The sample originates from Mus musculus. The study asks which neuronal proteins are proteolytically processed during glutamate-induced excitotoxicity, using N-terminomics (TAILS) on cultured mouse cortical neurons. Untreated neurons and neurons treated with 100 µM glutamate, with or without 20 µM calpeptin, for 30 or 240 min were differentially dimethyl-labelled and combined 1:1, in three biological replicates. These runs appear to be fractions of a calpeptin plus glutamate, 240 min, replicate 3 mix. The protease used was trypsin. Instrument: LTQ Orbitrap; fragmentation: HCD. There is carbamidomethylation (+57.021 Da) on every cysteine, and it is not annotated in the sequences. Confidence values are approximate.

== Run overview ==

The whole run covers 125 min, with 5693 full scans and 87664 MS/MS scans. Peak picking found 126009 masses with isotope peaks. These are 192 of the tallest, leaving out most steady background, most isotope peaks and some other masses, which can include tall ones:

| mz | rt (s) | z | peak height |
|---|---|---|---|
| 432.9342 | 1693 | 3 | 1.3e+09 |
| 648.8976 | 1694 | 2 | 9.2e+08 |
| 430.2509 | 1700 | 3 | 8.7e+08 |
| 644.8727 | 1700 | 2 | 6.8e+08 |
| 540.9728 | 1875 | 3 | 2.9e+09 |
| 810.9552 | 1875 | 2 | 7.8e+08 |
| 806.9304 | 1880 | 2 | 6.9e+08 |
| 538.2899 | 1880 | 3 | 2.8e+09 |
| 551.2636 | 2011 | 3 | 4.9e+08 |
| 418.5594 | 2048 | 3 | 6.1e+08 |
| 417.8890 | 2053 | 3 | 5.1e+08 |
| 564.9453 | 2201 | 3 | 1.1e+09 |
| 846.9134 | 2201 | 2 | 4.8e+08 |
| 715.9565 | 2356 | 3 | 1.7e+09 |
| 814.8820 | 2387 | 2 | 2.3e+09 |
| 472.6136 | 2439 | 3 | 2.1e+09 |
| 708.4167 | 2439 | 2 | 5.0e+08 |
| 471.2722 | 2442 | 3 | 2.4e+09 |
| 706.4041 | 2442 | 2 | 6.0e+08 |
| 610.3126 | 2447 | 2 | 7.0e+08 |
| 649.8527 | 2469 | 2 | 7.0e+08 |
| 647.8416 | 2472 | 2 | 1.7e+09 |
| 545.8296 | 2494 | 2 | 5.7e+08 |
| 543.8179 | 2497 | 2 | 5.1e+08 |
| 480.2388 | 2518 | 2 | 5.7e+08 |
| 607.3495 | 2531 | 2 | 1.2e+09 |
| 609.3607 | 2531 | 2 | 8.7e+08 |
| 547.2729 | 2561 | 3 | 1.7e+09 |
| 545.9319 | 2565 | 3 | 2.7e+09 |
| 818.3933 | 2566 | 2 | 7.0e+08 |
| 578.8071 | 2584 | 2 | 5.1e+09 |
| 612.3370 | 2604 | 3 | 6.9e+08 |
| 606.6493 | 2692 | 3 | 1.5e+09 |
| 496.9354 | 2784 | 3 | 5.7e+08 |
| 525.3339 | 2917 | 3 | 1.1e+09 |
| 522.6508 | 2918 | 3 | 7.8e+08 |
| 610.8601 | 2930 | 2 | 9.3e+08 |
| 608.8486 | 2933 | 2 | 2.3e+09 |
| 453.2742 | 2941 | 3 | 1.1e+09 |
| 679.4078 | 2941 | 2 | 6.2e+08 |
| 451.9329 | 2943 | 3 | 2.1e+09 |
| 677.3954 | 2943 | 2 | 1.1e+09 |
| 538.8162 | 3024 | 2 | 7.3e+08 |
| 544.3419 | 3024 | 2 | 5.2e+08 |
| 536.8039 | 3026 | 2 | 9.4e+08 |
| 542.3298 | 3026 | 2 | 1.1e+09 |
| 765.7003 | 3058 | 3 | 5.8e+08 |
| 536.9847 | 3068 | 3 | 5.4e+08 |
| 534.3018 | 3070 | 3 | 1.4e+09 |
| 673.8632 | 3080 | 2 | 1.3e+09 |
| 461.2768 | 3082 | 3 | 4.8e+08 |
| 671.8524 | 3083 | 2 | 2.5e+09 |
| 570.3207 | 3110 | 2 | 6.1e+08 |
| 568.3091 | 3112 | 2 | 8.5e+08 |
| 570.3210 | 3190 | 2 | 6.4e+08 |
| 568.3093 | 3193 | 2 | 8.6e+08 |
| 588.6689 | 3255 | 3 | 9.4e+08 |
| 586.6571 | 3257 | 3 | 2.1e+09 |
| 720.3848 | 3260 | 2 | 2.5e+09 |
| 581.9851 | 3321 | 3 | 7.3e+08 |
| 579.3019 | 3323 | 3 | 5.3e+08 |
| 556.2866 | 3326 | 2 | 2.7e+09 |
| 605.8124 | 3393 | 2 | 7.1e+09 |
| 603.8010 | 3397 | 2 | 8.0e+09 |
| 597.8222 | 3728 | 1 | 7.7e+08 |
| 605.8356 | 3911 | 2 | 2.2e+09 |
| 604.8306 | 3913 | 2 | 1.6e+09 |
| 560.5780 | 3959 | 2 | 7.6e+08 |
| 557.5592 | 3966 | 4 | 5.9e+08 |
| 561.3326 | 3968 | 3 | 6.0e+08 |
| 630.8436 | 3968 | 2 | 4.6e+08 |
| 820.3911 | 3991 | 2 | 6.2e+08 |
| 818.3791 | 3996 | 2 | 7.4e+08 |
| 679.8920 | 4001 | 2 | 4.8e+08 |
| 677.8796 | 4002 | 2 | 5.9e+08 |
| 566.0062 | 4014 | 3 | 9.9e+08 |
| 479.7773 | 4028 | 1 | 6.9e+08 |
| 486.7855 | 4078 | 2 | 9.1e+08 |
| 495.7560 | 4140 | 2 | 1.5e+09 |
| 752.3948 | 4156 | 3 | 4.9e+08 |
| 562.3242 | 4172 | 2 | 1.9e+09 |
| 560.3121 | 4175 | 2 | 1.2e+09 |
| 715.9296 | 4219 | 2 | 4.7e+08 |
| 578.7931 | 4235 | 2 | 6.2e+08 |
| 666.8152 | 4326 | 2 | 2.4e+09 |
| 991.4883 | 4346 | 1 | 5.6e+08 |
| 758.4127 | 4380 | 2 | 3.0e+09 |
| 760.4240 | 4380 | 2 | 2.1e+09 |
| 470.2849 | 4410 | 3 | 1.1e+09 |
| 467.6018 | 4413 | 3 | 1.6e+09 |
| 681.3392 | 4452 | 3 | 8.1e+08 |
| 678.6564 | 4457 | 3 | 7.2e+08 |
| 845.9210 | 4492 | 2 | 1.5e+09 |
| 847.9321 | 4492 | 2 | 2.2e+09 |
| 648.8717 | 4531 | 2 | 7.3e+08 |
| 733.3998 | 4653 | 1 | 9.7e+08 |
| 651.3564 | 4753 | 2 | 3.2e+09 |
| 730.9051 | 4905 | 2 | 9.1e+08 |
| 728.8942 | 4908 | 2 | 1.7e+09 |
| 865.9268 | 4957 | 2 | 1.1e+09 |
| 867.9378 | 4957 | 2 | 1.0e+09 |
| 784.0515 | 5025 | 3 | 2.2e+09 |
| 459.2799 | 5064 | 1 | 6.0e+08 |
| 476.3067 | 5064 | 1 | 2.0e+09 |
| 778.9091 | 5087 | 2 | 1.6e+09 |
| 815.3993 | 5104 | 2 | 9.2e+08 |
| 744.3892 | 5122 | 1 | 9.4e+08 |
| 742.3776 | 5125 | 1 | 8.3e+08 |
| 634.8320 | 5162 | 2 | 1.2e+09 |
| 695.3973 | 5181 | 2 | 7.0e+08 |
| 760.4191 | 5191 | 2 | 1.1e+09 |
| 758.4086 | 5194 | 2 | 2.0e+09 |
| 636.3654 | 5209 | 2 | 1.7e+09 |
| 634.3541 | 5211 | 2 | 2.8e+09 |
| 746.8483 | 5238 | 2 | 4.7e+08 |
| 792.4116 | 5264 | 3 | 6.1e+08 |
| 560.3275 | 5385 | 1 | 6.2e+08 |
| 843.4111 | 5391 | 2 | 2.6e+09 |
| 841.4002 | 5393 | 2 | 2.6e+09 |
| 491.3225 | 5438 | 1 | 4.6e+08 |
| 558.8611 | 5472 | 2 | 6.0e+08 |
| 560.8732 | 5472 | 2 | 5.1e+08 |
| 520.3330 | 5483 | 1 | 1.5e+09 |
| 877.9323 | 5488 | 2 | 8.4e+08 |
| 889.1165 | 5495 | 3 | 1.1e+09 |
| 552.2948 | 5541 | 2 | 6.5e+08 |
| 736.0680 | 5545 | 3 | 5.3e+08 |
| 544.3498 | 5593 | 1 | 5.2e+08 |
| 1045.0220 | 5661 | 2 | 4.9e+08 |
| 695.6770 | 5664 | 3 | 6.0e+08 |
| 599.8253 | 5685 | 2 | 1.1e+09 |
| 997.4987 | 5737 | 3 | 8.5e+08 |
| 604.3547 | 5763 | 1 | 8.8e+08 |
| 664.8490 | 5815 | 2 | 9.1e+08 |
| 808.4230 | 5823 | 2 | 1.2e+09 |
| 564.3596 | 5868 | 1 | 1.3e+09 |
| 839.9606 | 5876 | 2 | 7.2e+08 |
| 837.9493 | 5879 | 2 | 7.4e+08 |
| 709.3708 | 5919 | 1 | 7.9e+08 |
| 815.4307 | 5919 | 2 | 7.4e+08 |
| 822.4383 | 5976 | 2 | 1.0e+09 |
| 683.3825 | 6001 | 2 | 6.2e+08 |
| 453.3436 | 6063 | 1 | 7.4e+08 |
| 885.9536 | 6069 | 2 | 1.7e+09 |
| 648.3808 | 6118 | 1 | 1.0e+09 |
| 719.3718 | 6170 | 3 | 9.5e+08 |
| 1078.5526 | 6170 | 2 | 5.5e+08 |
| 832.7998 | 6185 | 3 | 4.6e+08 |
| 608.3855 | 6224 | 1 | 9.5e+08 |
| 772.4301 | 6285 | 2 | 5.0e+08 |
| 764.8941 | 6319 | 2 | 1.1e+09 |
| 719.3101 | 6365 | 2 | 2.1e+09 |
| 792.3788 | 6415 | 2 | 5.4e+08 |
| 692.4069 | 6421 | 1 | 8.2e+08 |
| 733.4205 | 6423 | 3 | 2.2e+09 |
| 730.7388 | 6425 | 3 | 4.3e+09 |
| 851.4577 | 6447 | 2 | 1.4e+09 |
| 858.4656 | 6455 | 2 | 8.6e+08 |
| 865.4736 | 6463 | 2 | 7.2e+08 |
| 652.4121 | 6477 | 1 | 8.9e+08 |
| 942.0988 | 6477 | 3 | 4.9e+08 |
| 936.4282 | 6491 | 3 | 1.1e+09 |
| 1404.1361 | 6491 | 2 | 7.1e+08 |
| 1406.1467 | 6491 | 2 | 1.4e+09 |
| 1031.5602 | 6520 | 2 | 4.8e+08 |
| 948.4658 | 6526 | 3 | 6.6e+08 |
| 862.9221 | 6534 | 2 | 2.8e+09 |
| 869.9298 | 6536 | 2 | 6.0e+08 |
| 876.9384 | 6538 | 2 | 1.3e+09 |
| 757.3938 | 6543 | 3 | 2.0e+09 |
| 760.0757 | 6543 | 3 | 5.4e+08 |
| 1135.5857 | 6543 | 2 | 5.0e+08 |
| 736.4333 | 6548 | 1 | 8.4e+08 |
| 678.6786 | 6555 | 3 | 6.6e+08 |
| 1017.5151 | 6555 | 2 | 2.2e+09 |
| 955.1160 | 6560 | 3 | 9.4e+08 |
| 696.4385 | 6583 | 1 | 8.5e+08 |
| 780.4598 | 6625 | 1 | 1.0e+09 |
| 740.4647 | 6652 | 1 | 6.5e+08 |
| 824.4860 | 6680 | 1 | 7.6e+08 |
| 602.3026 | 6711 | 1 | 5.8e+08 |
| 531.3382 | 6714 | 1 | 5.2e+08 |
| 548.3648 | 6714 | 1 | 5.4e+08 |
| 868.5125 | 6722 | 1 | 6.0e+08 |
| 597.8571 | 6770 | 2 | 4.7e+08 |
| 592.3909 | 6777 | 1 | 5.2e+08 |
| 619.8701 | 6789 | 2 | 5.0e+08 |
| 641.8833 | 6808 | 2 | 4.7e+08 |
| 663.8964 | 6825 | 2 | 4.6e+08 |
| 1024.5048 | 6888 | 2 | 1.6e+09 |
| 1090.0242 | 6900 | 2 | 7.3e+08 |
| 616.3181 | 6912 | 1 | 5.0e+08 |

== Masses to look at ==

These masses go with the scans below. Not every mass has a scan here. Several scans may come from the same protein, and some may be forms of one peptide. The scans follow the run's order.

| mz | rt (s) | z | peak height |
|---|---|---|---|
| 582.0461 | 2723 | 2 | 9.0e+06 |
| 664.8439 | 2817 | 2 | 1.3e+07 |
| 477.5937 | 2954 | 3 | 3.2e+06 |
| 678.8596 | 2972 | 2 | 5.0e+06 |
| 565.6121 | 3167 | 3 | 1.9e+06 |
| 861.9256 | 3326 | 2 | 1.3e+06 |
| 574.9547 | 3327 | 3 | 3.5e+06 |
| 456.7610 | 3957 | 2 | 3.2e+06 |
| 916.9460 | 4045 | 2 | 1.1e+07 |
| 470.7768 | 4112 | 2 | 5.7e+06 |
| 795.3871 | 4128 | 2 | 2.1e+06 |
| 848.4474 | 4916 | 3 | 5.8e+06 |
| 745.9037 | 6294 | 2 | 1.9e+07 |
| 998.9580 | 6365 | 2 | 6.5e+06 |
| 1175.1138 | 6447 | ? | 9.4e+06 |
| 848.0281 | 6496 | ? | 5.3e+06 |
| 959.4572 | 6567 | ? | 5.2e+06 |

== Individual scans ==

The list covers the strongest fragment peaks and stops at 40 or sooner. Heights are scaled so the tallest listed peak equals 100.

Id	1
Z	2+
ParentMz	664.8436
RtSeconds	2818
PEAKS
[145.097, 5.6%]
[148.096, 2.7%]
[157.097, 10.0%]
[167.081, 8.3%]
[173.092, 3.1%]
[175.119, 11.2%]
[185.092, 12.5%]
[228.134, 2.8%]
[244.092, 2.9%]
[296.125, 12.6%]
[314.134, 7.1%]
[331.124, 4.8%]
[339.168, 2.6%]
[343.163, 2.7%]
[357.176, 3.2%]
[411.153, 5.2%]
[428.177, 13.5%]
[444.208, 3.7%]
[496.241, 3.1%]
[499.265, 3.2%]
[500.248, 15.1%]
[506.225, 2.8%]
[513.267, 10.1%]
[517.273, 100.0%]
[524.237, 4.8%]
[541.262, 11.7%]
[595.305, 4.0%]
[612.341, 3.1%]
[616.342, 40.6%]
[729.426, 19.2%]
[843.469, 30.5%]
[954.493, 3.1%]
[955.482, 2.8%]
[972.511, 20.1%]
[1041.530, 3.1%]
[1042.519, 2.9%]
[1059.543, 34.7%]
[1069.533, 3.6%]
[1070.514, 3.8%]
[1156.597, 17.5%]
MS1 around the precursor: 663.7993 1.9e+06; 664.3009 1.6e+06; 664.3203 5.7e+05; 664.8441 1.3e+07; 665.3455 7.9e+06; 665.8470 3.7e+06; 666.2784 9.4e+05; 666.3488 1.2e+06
Putative peptide: ATPSENLVPSSAR
Match probability: 99%
Annotated peaks:
145.097,a2+
157.097,PS-CO internal
167.081,PS-H2O internal
173.092,b2+
175.119,y1+
185.092,PS internal
228.134,NL internal
244.092,EN internal
296.125,PSE-H2O internal
314.134,PSE internal
331.124,SEN internal
339.168,b4-H2O+
343.163,PSSA internal
357.176,b4+
428.177,PSEN internal
444.208,SENL internal
499.265,y5-H2O+
500.248,y5-NH3+
517.273,y5+
541.262,PSENL internal
616.342,y6+
729.426,y7+
843.469,y8+
954.493,y9-H2O+
955.482,y9-NH3+
972.511,y9+
1041.530,y10-H2O+
1042.519,y10-NH3+
1059.543,y10+
1156.597,y11+

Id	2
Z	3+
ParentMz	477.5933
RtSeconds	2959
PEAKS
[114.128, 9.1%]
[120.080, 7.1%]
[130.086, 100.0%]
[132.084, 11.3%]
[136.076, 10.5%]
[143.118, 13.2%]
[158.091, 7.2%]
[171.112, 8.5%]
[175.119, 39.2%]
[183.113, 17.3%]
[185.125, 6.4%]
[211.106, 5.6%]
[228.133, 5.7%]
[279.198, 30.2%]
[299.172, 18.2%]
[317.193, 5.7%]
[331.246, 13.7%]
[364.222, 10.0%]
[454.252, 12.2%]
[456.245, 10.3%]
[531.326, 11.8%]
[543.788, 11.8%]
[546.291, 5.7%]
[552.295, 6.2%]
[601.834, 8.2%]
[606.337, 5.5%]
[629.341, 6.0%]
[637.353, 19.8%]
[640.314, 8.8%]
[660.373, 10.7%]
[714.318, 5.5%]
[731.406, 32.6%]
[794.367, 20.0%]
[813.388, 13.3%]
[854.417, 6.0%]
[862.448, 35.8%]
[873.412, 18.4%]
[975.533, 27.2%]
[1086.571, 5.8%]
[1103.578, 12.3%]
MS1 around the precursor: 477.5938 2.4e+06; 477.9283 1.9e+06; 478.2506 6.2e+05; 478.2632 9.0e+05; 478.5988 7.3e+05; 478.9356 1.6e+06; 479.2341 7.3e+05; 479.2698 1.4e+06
Putative peptide: [Dimethyl]-EAVQLMAEAEK[Dimethyl]R
Match probability: 90%
Annotated peaks:
130.086,a1+
143.118,AV-CO internal
158.091,y1-NH3+
171.112,AV internal
175.119,y1+
211.106,b2-H2O+
228.133,VQ internal
299.172,AVQ internal
331.246,y2+
456.245,b4+
531.326,y4+
543.788,y9-NH3++
552.295,y9++
601.834,y10++
637.353,y11++
660.373,y5+
731.406,y6+
862.448,y7+
975.533,y8+
1086.571,y9-NH3+

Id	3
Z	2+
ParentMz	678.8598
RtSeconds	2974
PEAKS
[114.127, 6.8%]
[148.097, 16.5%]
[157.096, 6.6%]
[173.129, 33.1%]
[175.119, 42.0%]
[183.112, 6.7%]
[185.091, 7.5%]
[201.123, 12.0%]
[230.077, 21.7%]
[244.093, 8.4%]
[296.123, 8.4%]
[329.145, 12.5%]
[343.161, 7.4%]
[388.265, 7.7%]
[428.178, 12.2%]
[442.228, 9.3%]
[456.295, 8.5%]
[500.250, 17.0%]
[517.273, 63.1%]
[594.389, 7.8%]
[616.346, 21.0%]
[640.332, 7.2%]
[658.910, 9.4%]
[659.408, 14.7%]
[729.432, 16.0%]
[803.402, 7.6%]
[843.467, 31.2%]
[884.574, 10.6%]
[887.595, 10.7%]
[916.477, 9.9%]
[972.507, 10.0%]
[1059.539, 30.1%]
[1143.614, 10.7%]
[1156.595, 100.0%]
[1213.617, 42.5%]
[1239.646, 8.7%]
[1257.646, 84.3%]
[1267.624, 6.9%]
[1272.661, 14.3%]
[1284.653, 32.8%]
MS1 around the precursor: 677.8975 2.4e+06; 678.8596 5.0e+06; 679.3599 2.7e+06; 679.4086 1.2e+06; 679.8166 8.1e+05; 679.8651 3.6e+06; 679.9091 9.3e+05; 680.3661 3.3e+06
Compared with scan 1, this peptide measures about 28.03 Da heavier. Shared peaks include scan 1's y1+, y5+, y6+, y7+, y8+, y9+, y10+ and y11+. Moved by the same mass: scan 1's b2+ to 201.123.
Putative peptide: [Dimethyl]-ATPSENLVPSSAR
Match probability: 90%
Annotated peaks:
157.096,PS-CO internal
173.129,a2+
175.119,y1+
183.112,b2-H2O+
185.091,PS internal
201.123,b2+
244.093,EN internal
343.161,PSSA internal
428.178,PSEN internal
500.250,y5-NH3+
517.273,y5+
616.346,y6+
640.332,PSENLV internal
729.432,y7+
843.467,y8+
972.507,y9+
1059.539,y10+
1156.595,y11+
1239.646,y12-H2O+
1257.646,y12+

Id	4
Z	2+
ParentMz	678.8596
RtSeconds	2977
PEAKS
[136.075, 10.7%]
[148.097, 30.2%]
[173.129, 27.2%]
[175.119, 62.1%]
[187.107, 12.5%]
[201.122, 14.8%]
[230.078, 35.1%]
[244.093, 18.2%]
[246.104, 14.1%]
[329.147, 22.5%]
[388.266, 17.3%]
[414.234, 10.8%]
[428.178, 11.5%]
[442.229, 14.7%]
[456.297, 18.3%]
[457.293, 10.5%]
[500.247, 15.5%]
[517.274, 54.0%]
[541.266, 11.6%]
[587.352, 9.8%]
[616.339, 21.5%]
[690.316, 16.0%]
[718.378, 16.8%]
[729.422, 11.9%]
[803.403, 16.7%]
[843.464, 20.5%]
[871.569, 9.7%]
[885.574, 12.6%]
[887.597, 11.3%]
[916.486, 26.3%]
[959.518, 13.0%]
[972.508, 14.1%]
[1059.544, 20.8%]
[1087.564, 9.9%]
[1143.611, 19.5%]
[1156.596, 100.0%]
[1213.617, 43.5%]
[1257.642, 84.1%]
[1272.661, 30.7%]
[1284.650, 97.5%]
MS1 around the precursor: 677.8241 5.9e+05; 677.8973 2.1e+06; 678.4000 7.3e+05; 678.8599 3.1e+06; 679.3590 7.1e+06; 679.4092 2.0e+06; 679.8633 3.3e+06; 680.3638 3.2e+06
The same precursor as scan 3 and at about the same time. Shared peaks include that scan's y5+, y6+, y7+, y8+, y9+, y10+, y11+ and y12+.
Putative peptide: [Dimethyl]-ATPSENLVPSSAR
Match probability: 90%
Annotated peaks:
173.129,a2+
175.119,y1+
201.122,b2+
244.093,EN internal
428.178,PSEN internal
500.247,y5-NH3+
517.274,y5+
616.339,y6+
729.422,y7+
843.464,y8+
972.508,y9+
1059.544,y10+
1156.596,y11+
1257.642,y12+

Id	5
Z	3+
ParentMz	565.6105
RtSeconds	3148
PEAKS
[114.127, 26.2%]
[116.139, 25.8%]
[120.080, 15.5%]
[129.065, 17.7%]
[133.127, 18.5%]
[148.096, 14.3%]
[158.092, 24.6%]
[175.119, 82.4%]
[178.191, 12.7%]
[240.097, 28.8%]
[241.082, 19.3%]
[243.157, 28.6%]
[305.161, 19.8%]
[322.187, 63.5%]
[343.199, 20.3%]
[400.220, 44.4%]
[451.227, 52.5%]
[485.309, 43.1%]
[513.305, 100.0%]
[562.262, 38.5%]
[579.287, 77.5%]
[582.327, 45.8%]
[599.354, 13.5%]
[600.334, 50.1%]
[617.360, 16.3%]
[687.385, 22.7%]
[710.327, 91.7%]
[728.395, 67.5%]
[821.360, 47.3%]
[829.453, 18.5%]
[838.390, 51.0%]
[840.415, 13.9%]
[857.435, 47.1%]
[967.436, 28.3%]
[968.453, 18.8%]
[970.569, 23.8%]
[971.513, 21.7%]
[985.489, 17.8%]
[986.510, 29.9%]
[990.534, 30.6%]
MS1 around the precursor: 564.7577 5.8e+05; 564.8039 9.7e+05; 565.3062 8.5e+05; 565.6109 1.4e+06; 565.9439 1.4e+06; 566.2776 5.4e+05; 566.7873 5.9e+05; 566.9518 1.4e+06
Putative peptide: DAK[Dimethyl]GISQEQMQEFR
Match probability: 85%
Lower-ranked matches: another sequence or form 15%
Annotated peaks:
120.080,F immonium
158.092,y1-NH3+
175.119,y1+
305.161,y2-NH3+
322.187,y2+
343.199,b3+
400.220,b4+
451.227,y3+
485.309,a5+
513.305,b5+
562.262,y4-NH3+
579.287,y4+
582.327,b6-H2O+
600.334,b6+
710.327,y5+
728.395,b7+
821.360,y6-NH3+
838.390,y6+
840.415,b8-NH3+
857.435,b8+
967.436,y7+
968.453,b9-NH3+
985.489,b9+

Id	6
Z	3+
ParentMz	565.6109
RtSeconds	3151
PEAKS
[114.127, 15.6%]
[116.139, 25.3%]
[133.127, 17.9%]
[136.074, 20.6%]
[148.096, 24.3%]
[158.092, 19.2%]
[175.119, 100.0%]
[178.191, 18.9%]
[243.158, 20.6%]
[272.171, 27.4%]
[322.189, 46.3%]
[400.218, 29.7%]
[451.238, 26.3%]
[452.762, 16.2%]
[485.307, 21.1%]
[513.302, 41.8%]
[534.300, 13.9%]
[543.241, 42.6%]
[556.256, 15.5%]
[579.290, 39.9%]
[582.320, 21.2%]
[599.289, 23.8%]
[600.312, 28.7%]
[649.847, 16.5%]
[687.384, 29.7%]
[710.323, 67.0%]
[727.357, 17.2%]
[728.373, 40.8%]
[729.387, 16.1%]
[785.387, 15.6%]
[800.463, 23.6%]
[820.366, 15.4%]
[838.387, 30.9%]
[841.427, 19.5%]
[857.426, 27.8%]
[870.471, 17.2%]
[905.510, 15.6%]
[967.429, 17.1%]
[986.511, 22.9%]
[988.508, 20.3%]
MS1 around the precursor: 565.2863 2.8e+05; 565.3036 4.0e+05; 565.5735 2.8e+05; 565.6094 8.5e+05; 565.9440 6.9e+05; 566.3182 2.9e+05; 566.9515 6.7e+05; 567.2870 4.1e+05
Putative peptide: no peptide assigned

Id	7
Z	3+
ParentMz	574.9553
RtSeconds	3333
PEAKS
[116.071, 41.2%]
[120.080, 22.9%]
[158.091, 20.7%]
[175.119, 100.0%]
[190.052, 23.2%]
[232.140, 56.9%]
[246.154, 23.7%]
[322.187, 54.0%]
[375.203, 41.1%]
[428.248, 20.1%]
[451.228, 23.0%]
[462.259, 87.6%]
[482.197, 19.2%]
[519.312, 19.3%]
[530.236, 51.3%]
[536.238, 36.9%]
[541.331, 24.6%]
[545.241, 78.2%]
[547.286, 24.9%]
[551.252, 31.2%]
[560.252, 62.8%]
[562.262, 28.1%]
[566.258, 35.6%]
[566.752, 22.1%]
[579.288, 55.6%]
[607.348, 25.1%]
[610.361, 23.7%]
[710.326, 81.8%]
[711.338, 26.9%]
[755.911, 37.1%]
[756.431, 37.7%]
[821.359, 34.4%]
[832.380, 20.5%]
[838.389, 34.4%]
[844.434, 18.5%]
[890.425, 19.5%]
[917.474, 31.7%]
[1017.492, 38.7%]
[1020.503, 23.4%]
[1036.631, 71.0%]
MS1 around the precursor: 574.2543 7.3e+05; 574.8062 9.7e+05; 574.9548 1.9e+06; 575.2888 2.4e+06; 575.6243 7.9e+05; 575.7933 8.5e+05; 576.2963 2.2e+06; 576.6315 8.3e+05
Against scan 5, this peptide measures about 28.03 Da heavier. The peaks in common include scan 5's y1+, y2+, y3+, y4+, y5+ and y6+. Moved by the same mass: scan 5's b4+ to 428.248, b5+ to 541.331, b7+ to 756.431.
Putative peptide: [Dimethyl]-DAK[Dimethyl]GISQEQMQEFR
Match probability: 90%
Annotated peaks:
116.071,a1+
120.080,F immonium
158.091,y1-NH3+
175.119,y1+
322.187,y2+
428.248,b4+
451.228,y3+
541.331,b5+
562.262,y4-NH3+
579.288,y4+
610.361,b6-H2O+
710.326,y5+
756.431,b7+
821.359,y6-NH3+
838.389,y6+

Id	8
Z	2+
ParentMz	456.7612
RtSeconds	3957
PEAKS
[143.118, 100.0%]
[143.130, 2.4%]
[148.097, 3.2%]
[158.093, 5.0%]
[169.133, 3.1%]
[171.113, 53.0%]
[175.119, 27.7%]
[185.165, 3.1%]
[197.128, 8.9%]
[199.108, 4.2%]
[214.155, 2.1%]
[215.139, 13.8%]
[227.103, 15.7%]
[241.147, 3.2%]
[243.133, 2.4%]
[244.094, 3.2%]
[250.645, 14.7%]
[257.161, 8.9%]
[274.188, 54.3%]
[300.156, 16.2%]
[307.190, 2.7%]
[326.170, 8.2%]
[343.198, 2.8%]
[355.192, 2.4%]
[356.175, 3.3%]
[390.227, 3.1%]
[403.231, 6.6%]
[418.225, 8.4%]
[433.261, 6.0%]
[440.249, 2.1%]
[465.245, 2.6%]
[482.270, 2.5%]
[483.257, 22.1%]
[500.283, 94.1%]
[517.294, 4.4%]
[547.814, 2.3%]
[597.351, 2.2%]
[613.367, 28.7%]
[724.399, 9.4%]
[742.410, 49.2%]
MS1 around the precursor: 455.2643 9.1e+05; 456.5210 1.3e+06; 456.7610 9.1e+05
Putative peptide: GIEIPEVR
Match probability: 99%
Annotated peaks:
143.118,a2+
158.093,y1-NH3+
171.113,b2+
175.119,y1+
199.108,PE-CO internal
215.139,IE-CO internal
227.103,PE internal
243.133,IE internal
250.645,y4++
257.161,y2-NH3+
274.188,y2+
300.156,b3+
307.190,y5++
326.170,PEV internal
403.231,y3+
482.270,y4-H2O+
483.257,y4-NH3+
500.283,y4+
613.367,y5+
724.399,y6-H2O+
742.410,y6+

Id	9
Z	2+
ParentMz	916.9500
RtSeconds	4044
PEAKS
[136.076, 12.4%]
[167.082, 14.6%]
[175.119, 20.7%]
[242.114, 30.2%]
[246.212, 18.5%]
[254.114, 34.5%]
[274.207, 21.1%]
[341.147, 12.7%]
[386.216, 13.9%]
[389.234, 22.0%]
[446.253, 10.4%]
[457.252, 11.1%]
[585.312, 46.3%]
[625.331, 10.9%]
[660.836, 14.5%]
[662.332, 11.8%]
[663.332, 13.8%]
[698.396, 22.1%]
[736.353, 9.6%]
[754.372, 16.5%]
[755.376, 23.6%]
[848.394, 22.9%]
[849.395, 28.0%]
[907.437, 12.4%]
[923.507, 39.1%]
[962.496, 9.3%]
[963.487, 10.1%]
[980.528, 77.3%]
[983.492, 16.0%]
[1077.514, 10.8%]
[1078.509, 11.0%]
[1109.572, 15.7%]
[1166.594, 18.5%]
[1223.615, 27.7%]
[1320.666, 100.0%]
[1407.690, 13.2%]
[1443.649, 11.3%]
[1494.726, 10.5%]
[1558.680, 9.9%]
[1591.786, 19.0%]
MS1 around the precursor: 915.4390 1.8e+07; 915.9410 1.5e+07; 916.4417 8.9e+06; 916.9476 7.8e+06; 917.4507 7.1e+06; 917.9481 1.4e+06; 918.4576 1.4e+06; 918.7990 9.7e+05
Putative peptide: [Acetyl]-AQPSSPGGEGPQLGAAGGPR
Match probability: 99%
Annotated peaks:
175.119,y1+
242.114,b2+
341.147,PGGE internal
386.216,y4+
457.252,y5+
585.312,y7+
660.836,y15++
698.396,y8+
923.507,y10+
980.528,y11+
1109.572,y12+
1166.594,y13+
1223.615,y14+
1320.666,y15+
1407.690,y16+
1494.726,y17+
1591.786,y18+

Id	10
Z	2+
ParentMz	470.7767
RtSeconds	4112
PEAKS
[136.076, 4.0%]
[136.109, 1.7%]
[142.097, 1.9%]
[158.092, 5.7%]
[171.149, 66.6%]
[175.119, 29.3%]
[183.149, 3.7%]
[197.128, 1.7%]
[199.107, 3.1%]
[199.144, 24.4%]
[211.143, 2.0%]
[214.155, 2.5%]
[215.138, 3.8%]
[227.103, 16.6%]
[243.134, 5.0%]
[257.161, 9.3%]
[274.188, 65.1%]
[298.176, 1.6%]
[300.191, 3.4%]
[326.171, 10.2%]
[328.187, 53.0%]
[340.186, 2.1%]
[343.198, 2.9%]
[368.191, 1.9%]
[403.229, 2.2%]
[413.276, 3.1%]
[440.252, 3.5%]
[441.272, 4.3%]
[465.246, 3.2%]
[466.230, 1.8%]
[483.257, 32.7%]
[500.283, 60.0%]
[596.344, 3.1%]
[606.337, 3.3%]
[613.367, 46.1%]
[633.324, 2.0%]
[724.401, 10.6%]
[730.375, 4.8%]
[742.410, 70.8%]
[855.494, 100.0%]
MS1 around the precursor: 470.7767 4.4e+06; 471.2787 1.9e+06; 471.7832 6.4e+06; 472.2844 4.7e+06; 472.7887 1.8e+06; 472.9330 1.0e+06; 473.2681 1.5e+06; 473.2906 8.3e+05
Against scan 8, this peptide measures about 28.03 Da heavier. The peaks in common include that scan's y1+, y2+, y3+, y4+, y5+ and y6+. Moved by the same mass: that scan's b2+ to 199.144, b3+ to 328.187.
Putative peptide: [Dimethyl]-GIEIPEVR
Match probability: 90%
Annotated peaks:
158.092,y1-NH3+
171.149,a2+
175.119,y1+
183.149,IP-CO internal
199.107,PE-CO internal
199.144,b2+
211.143,IP internal
215.138,IE-CO internal
227.103,PE internal
243.134,IE internal
257.161,y2-NH3+
274.188,y2+
300.191,a3+
326.171,PEV internal
328.187,b3+
340.186,EIP internal
403.229,y3+
413.276,a4+
441.272,b4+
483.257,y4-NH3+
500.283,y4+
596.344,y5-NH3+
613.367,y5+
724.401,y6-H2O+
742.410,y6+
855.494,y7+

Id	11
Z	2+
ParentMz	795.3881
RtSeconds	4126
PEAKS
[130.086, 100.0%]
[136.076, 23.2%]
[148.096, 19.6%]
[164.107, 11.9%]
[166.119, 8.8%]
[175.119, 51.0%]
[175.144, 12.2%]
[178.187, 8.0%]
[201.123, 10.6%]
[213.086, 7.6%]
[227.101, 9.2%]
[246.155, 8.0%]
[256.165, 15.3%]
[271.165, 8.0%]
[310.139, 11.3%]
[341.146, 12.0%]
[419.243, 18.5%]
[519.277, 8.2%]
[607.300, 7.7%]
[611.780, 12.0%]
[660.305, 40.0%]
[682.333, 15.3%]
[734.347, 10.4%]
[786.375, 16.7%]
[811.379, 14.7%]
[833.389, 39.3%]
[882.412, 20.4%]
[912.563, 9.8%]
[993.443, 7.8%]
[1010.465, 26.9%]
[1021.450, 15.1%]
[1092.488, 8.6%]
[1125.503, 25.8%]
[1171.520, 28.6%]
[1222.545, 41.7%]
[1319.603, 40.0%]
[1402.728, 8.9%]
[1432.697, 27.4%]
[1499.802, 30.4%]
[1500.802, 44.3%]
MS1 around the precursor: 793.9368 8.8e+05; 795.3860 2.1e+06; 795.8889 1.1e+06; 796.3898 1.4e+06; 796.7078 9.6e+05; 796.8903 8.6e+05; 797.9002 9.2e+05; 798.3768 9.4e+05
Putative peptide: [Dimethyl]-ELPPDQAEYCIAR
Match probability: 90%
Annotated peaks:
130.086,a1+
136.076,Y immonium
175.119,y1+
213.086,PD internal
246.155,y2+
271.165,b2+
310.139,PPD internal
341.146,PDQ internal
519.277,y4+
611.780,y10++
660.305,y11++
682.333,y5+
786.375,parent-H2O++
811.379,y6+
882.412,y7+
993.443,y8-NH3+
1010.465,y8+
1125.503,y9+
1222.545,y10+
1319.603,y11+
1432.697,y12+

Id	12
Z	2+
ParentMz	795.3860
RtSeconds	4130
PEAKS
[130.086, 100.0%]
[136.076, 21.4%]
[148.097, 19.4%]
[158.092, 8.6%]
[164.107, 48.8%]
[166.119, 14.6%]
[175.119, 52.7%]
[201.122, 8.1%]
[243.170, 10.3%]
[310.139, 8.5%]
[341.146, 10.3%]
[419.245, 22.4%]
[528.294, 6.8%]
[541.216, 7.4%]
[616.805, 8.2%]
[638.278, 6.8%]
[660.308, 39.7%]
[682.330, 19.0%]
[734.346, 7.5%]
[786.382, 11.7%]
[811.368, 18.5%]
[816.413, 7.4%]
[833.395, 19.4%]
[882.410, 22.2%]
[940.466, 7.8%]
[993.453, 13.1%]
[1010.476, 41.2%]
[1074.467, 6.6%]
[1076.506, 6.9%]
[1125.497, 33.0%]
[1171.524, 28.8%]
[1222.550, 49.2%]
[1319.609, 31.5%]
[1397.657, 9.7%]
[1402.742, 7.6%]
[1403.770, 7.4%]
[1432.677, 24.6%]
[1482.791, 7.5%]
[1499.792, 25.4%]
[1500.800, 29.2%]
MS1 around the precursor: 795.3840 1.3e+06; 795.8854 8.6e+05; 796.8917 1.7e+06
Same precursor as scan 11 and at about the same time. Shared peaks include scan 11's y6+, y7+, y8+, y9+, y10+, y11+, y11++ and y12+.
Putative peptide: [Dimethyl]-ELPPDQAEYCIAR
Match probability: 90%
Annotated peaks:
130.086,a1+
136.076,Y immonium
158.092,y1-NH3+
175.119,y1+
243.170,a2+
310.139,PPD internal
341.146,PDQ internal
638.278,PPDQAE internal
660.308,y11++
682.330,y5+
786.382,parent-H2O++
811.368,y6+
882.410,y7+
993.453,y8-NH3+
1010.476,y8+
1125.497,y9+
1222.550,y10+
1319.609,y11+
1397.657,b12-H2O+
1432.677,y12+

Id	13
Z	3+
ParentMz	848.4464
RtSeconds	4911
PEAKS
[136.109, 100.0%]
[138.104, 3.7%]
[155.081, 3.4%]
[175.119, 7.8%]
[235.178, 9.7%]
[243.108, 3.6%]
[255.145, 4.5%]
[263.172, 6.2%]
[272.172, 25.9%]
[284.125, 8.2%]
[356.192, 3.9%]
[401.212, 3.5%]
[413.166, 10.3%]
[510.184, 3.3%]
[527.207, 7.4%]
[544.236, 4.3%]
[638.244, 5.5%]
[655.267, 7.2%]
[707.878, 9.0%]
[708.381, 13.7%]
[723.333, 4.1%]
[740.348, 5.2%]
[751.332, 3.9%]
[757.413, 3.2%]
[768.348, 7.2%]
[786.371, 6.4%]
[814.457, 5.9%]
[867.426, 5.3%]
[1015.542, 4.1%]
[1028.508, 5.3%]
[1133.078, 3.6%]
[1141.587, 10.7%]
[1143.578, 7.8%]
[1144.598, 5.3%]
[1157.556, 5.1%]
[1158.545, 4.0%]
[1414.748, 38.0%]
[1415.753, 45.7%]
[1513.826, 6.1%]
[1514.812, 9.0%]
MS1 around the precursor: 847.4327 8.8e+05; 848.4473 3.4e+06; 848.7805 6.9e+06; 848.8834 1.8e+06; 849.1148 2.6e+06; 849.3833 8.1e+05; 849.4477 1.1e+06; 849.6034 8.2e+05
Putative peptide: [Dimethyl:2H(4)]-MVPGEENQLVPK[Dimethyl:2H(4)]EIENAAEEPR
Match probability: 40%
Lower-ranked matches: another sequence or form 60%
Annotated peaks:
136.109,a1+
155.081,PG internal
175.119,y1+
235.178,a2+
243.108,NQ internal
255.145,y2-NH3+
263.172,b2+
272.172,y2+
284.125,PGE internal
356.192,NQL internal
401.212,y3+
413.166,PGEE internal
527.207,PGEEN internal
655.267,PGEENQ internal
707.878,y12++
708.381,y12++ isotope
757.413,y13++
786.371,y7+
1028.508,y9+
1157.556,y10+
1414.748,y12+
1415.753,y12+ isotope
1513.826,y13+

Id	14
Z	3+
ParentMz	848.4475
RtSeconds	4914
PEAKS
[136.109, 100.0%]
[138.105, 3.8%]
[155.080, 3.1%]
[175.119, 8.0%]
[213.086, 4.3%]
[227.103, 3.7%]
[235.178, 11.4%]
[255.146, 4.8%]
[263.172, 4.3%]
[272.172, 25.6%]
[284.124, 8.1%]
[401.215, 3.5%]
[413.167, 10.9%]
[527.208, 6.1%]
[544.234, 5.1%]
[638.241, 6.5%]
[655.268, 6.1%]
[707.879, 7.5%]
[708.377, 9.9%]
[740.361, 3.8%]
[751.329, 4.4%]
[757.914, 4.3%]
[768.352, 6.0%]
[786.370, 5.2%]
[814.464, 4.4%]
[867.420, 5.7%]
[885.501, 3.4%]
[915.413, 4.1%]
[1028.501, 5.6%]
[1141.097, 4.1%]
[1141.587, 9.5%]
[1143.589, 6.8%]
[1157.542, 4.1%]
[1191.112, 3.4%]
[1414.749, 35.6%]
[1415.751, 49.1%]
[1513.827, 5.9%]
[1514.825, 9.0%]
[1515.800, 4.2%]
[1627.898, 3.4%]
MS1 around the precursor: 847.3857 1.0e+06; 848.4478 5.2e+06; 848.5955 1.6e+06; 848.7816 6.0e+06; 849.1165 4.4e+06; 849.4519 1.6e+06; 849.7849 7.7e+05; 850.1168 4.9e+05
Putative peptide: [Dimethyl:2H(4)]-MVPGEENQLVPK[Dimethyl:2H(4)]EIENAAEEPR
Match probability: 40%
Lower-ranked matches: another sequence or form 60%
Annotated peaks:
136.109,a1+
155.080,PG internal
175.119,y1+
227.103,EP internal
235.178,a2+
255.146,y2-NH3+
263.172,b2+
272.172,y2+
284.124,PGE internal
401.215,y3+
413.167,PGEE internal
527.208,PGEEN internal
655.268,PGEENQ internal
707.879,y12++
708.377,y12++ isotope
786.370,y7+
915.413,y8+
1028.501,y9+
1157.542,y10+
1414.749,y12+
1415.751,y12+ isotope
1513.827,y13+
1514.825,y13+ isotope

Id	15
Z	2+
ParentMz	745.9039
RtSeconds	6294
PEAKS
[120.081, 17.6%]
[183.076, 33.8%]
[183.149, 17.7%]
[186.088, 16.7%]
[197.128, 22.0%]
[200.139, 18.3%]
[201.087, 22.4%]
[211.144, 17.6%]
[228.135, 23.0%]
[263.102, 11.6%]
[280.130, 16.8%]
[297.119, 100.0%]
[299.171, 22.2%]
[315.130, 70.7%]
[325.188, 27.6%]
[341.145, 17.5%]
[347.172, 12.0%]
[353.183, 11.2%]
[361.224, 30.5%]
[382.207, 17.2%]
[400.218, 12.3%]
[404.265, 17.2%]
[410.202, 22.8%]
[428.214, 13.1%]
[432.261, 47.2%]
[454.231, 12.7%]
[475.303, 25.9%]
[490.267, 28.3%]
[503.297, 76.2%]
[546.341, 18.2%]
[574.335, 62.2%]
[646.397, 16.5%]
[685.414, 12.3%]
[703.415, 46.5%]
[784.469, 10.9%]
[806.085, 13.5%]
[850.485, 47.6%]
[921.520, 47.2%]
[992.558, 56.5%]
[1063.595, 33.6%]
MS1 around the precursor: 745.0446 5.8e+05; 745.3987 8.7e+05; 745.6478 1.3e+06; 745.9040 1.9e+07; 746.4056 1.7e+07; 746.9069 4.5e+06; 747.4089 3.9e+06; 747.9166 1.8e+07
Putative peptide: EANLAAAFGK[Dimethyl]PINF
Match probability: 90%
Annotated peaks:
120.081,F immonium
183.076,b2-H2O+
183.149,PI-CO internal
186.088,AN internal
200.139,NL-CO internal
201.087,b2+
211.144,PI internal
228.135,NL internal
263.102,y2-NH3+
280.130,y2+
297.119,b3-H2O+
299.171,ANL internal
315.130,b3+
325.188,PIN internal
347.172,AAFG internal
361.224,FGK[Dimethyl] internal
400.218,a4+
410.202,b4-H2O+
428.214,b4+
432.261,AFGK[Dimethyl] internal
490.267,y4+
646.397,y5+
703.415,y6+
850.485,y7+
921.520,y8+
992.558,y9+
1063.595,y10+

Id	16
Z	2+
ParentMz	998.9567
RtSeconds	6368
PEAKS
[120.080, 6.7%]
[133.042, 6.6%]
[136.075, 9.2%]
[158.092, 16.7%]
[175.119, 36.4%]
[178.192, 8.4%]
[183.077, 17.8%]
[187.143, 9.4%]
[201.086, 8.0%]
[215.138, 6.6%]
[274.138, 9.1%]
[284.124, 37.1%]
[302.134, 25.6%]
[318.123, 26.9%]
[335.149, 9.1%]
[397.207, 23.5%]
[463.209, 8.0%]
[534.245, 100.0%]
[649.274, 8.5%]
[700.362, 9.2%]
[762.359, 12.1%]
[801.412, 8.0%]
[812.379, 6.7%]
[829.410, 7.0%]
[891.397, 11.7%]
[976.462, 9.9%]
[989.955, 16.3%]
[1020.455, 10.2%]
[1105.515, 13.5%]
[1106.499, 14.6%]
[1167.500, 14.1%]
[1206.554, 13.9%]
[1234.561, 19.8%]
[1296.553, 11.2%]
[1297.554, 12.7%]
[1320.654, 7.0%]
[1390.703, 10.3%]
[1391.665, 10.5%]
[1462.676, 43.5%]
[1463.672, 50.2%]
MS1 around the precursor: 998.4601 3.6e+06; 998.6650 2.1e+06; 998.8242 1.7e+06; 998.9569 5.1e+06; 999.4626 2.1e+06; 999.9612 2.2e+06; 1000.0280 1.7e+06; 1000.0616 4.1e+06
Putative peptide: [Carbamyl]-SATIEREFEELDAQCR
Match probability: 85%
Lower-ranked matches: another sequence or form 15%
Annotated peaks:
120.080,F immonium
133.042,C(cam) immonium
158.092,y1-NH3+
175.119,y1+
187.143,TI-CO internal
215.138,TI internal
318.123,y2-NH3+
335.149,y2+
463.209,y3+
534.245,y4+
649.274,y5+
762.359,y6+
812.379,b7-H2O+
891.397,y7+
989.955,parent-H2O++
1020.455,y8+
1106.499,b9+
1167.500,y9+
1296.553,y10+
1297.554,y10+ isotope
1463.672,b12+

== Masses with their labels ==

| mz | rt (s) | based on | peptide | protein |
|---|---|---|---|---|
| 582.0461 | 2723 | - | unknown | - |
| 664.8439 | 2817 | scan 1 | ATPSENLVPSSAR | Cpsf7 |
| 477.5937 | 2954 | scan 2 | [Dimethyl]-EAVQLMAEAEK[Dimethyl]R | Napb |
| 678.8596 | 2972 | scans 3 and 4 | [Dimethyl]-ATPSENLVPSSAR | Cpsf7 |
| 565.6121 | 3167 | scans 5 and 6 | DAK[Dimethyl]GISQEQMQEFR | Actn4 |
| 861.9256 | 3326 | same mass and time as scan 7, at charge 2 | [Dimethyl]-DAK[Dimethyl]GISQEQMQEFR | Actn4 |
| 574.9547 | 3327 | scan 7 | [Dimethyl]-DAK[Dimethyl]GISQEQMQEFR | Actn4 |
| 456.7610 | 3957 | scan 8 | GIEIPEVR | Dld |
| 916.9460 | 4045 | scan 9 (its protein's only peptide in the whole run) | [Acetyl]-AQPSSPGGEGPQLGAAGGPR | Spire1 (rests on one peptide) |
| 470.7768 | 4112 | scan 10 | [Dimethyl]-GIEIPEVR | Dld |
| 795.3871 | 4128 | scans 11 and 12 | [Dimethyl]-ELPPDQAEYCIAR | Actn4 (or a close relative) |
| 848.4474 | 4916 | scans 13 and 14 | [Dimethyl:2H(4)]-MVPGEENQLVPK[Dimethyl:2H(4)]EIENAAEEPR (only a guess) | Usp47 (or a close relative), if the peptide is right |
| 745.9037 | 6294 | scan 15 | EANLAAAFGK[Dimethyl]PINF | Dld |
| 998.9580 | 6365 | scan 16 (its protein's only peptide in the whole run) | [Carbamyl]-SATIEREFEELDAQCR | Ptpn2 (rests on one peptide) |
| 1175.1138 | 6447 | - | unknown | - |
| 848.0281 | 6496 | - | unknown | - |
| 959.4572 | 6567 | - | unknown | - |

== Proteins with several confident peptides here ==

- Scans 5, 7, 11 and 12: 2 peptides of Actinin alpha 4 (Actn4, A0A1L1SV25). These scans cover residues 759-772 and 891-903 of its 932 residues. 1 of the peptides could also come from a close relative.
- Scans 8, 10 and 15: 2 peptides of Dihydrolipoyl dehydrogenase, mitochondrial (Dld, O08749). These scans cover residues 110-117 and 496-509 of its 509 residues.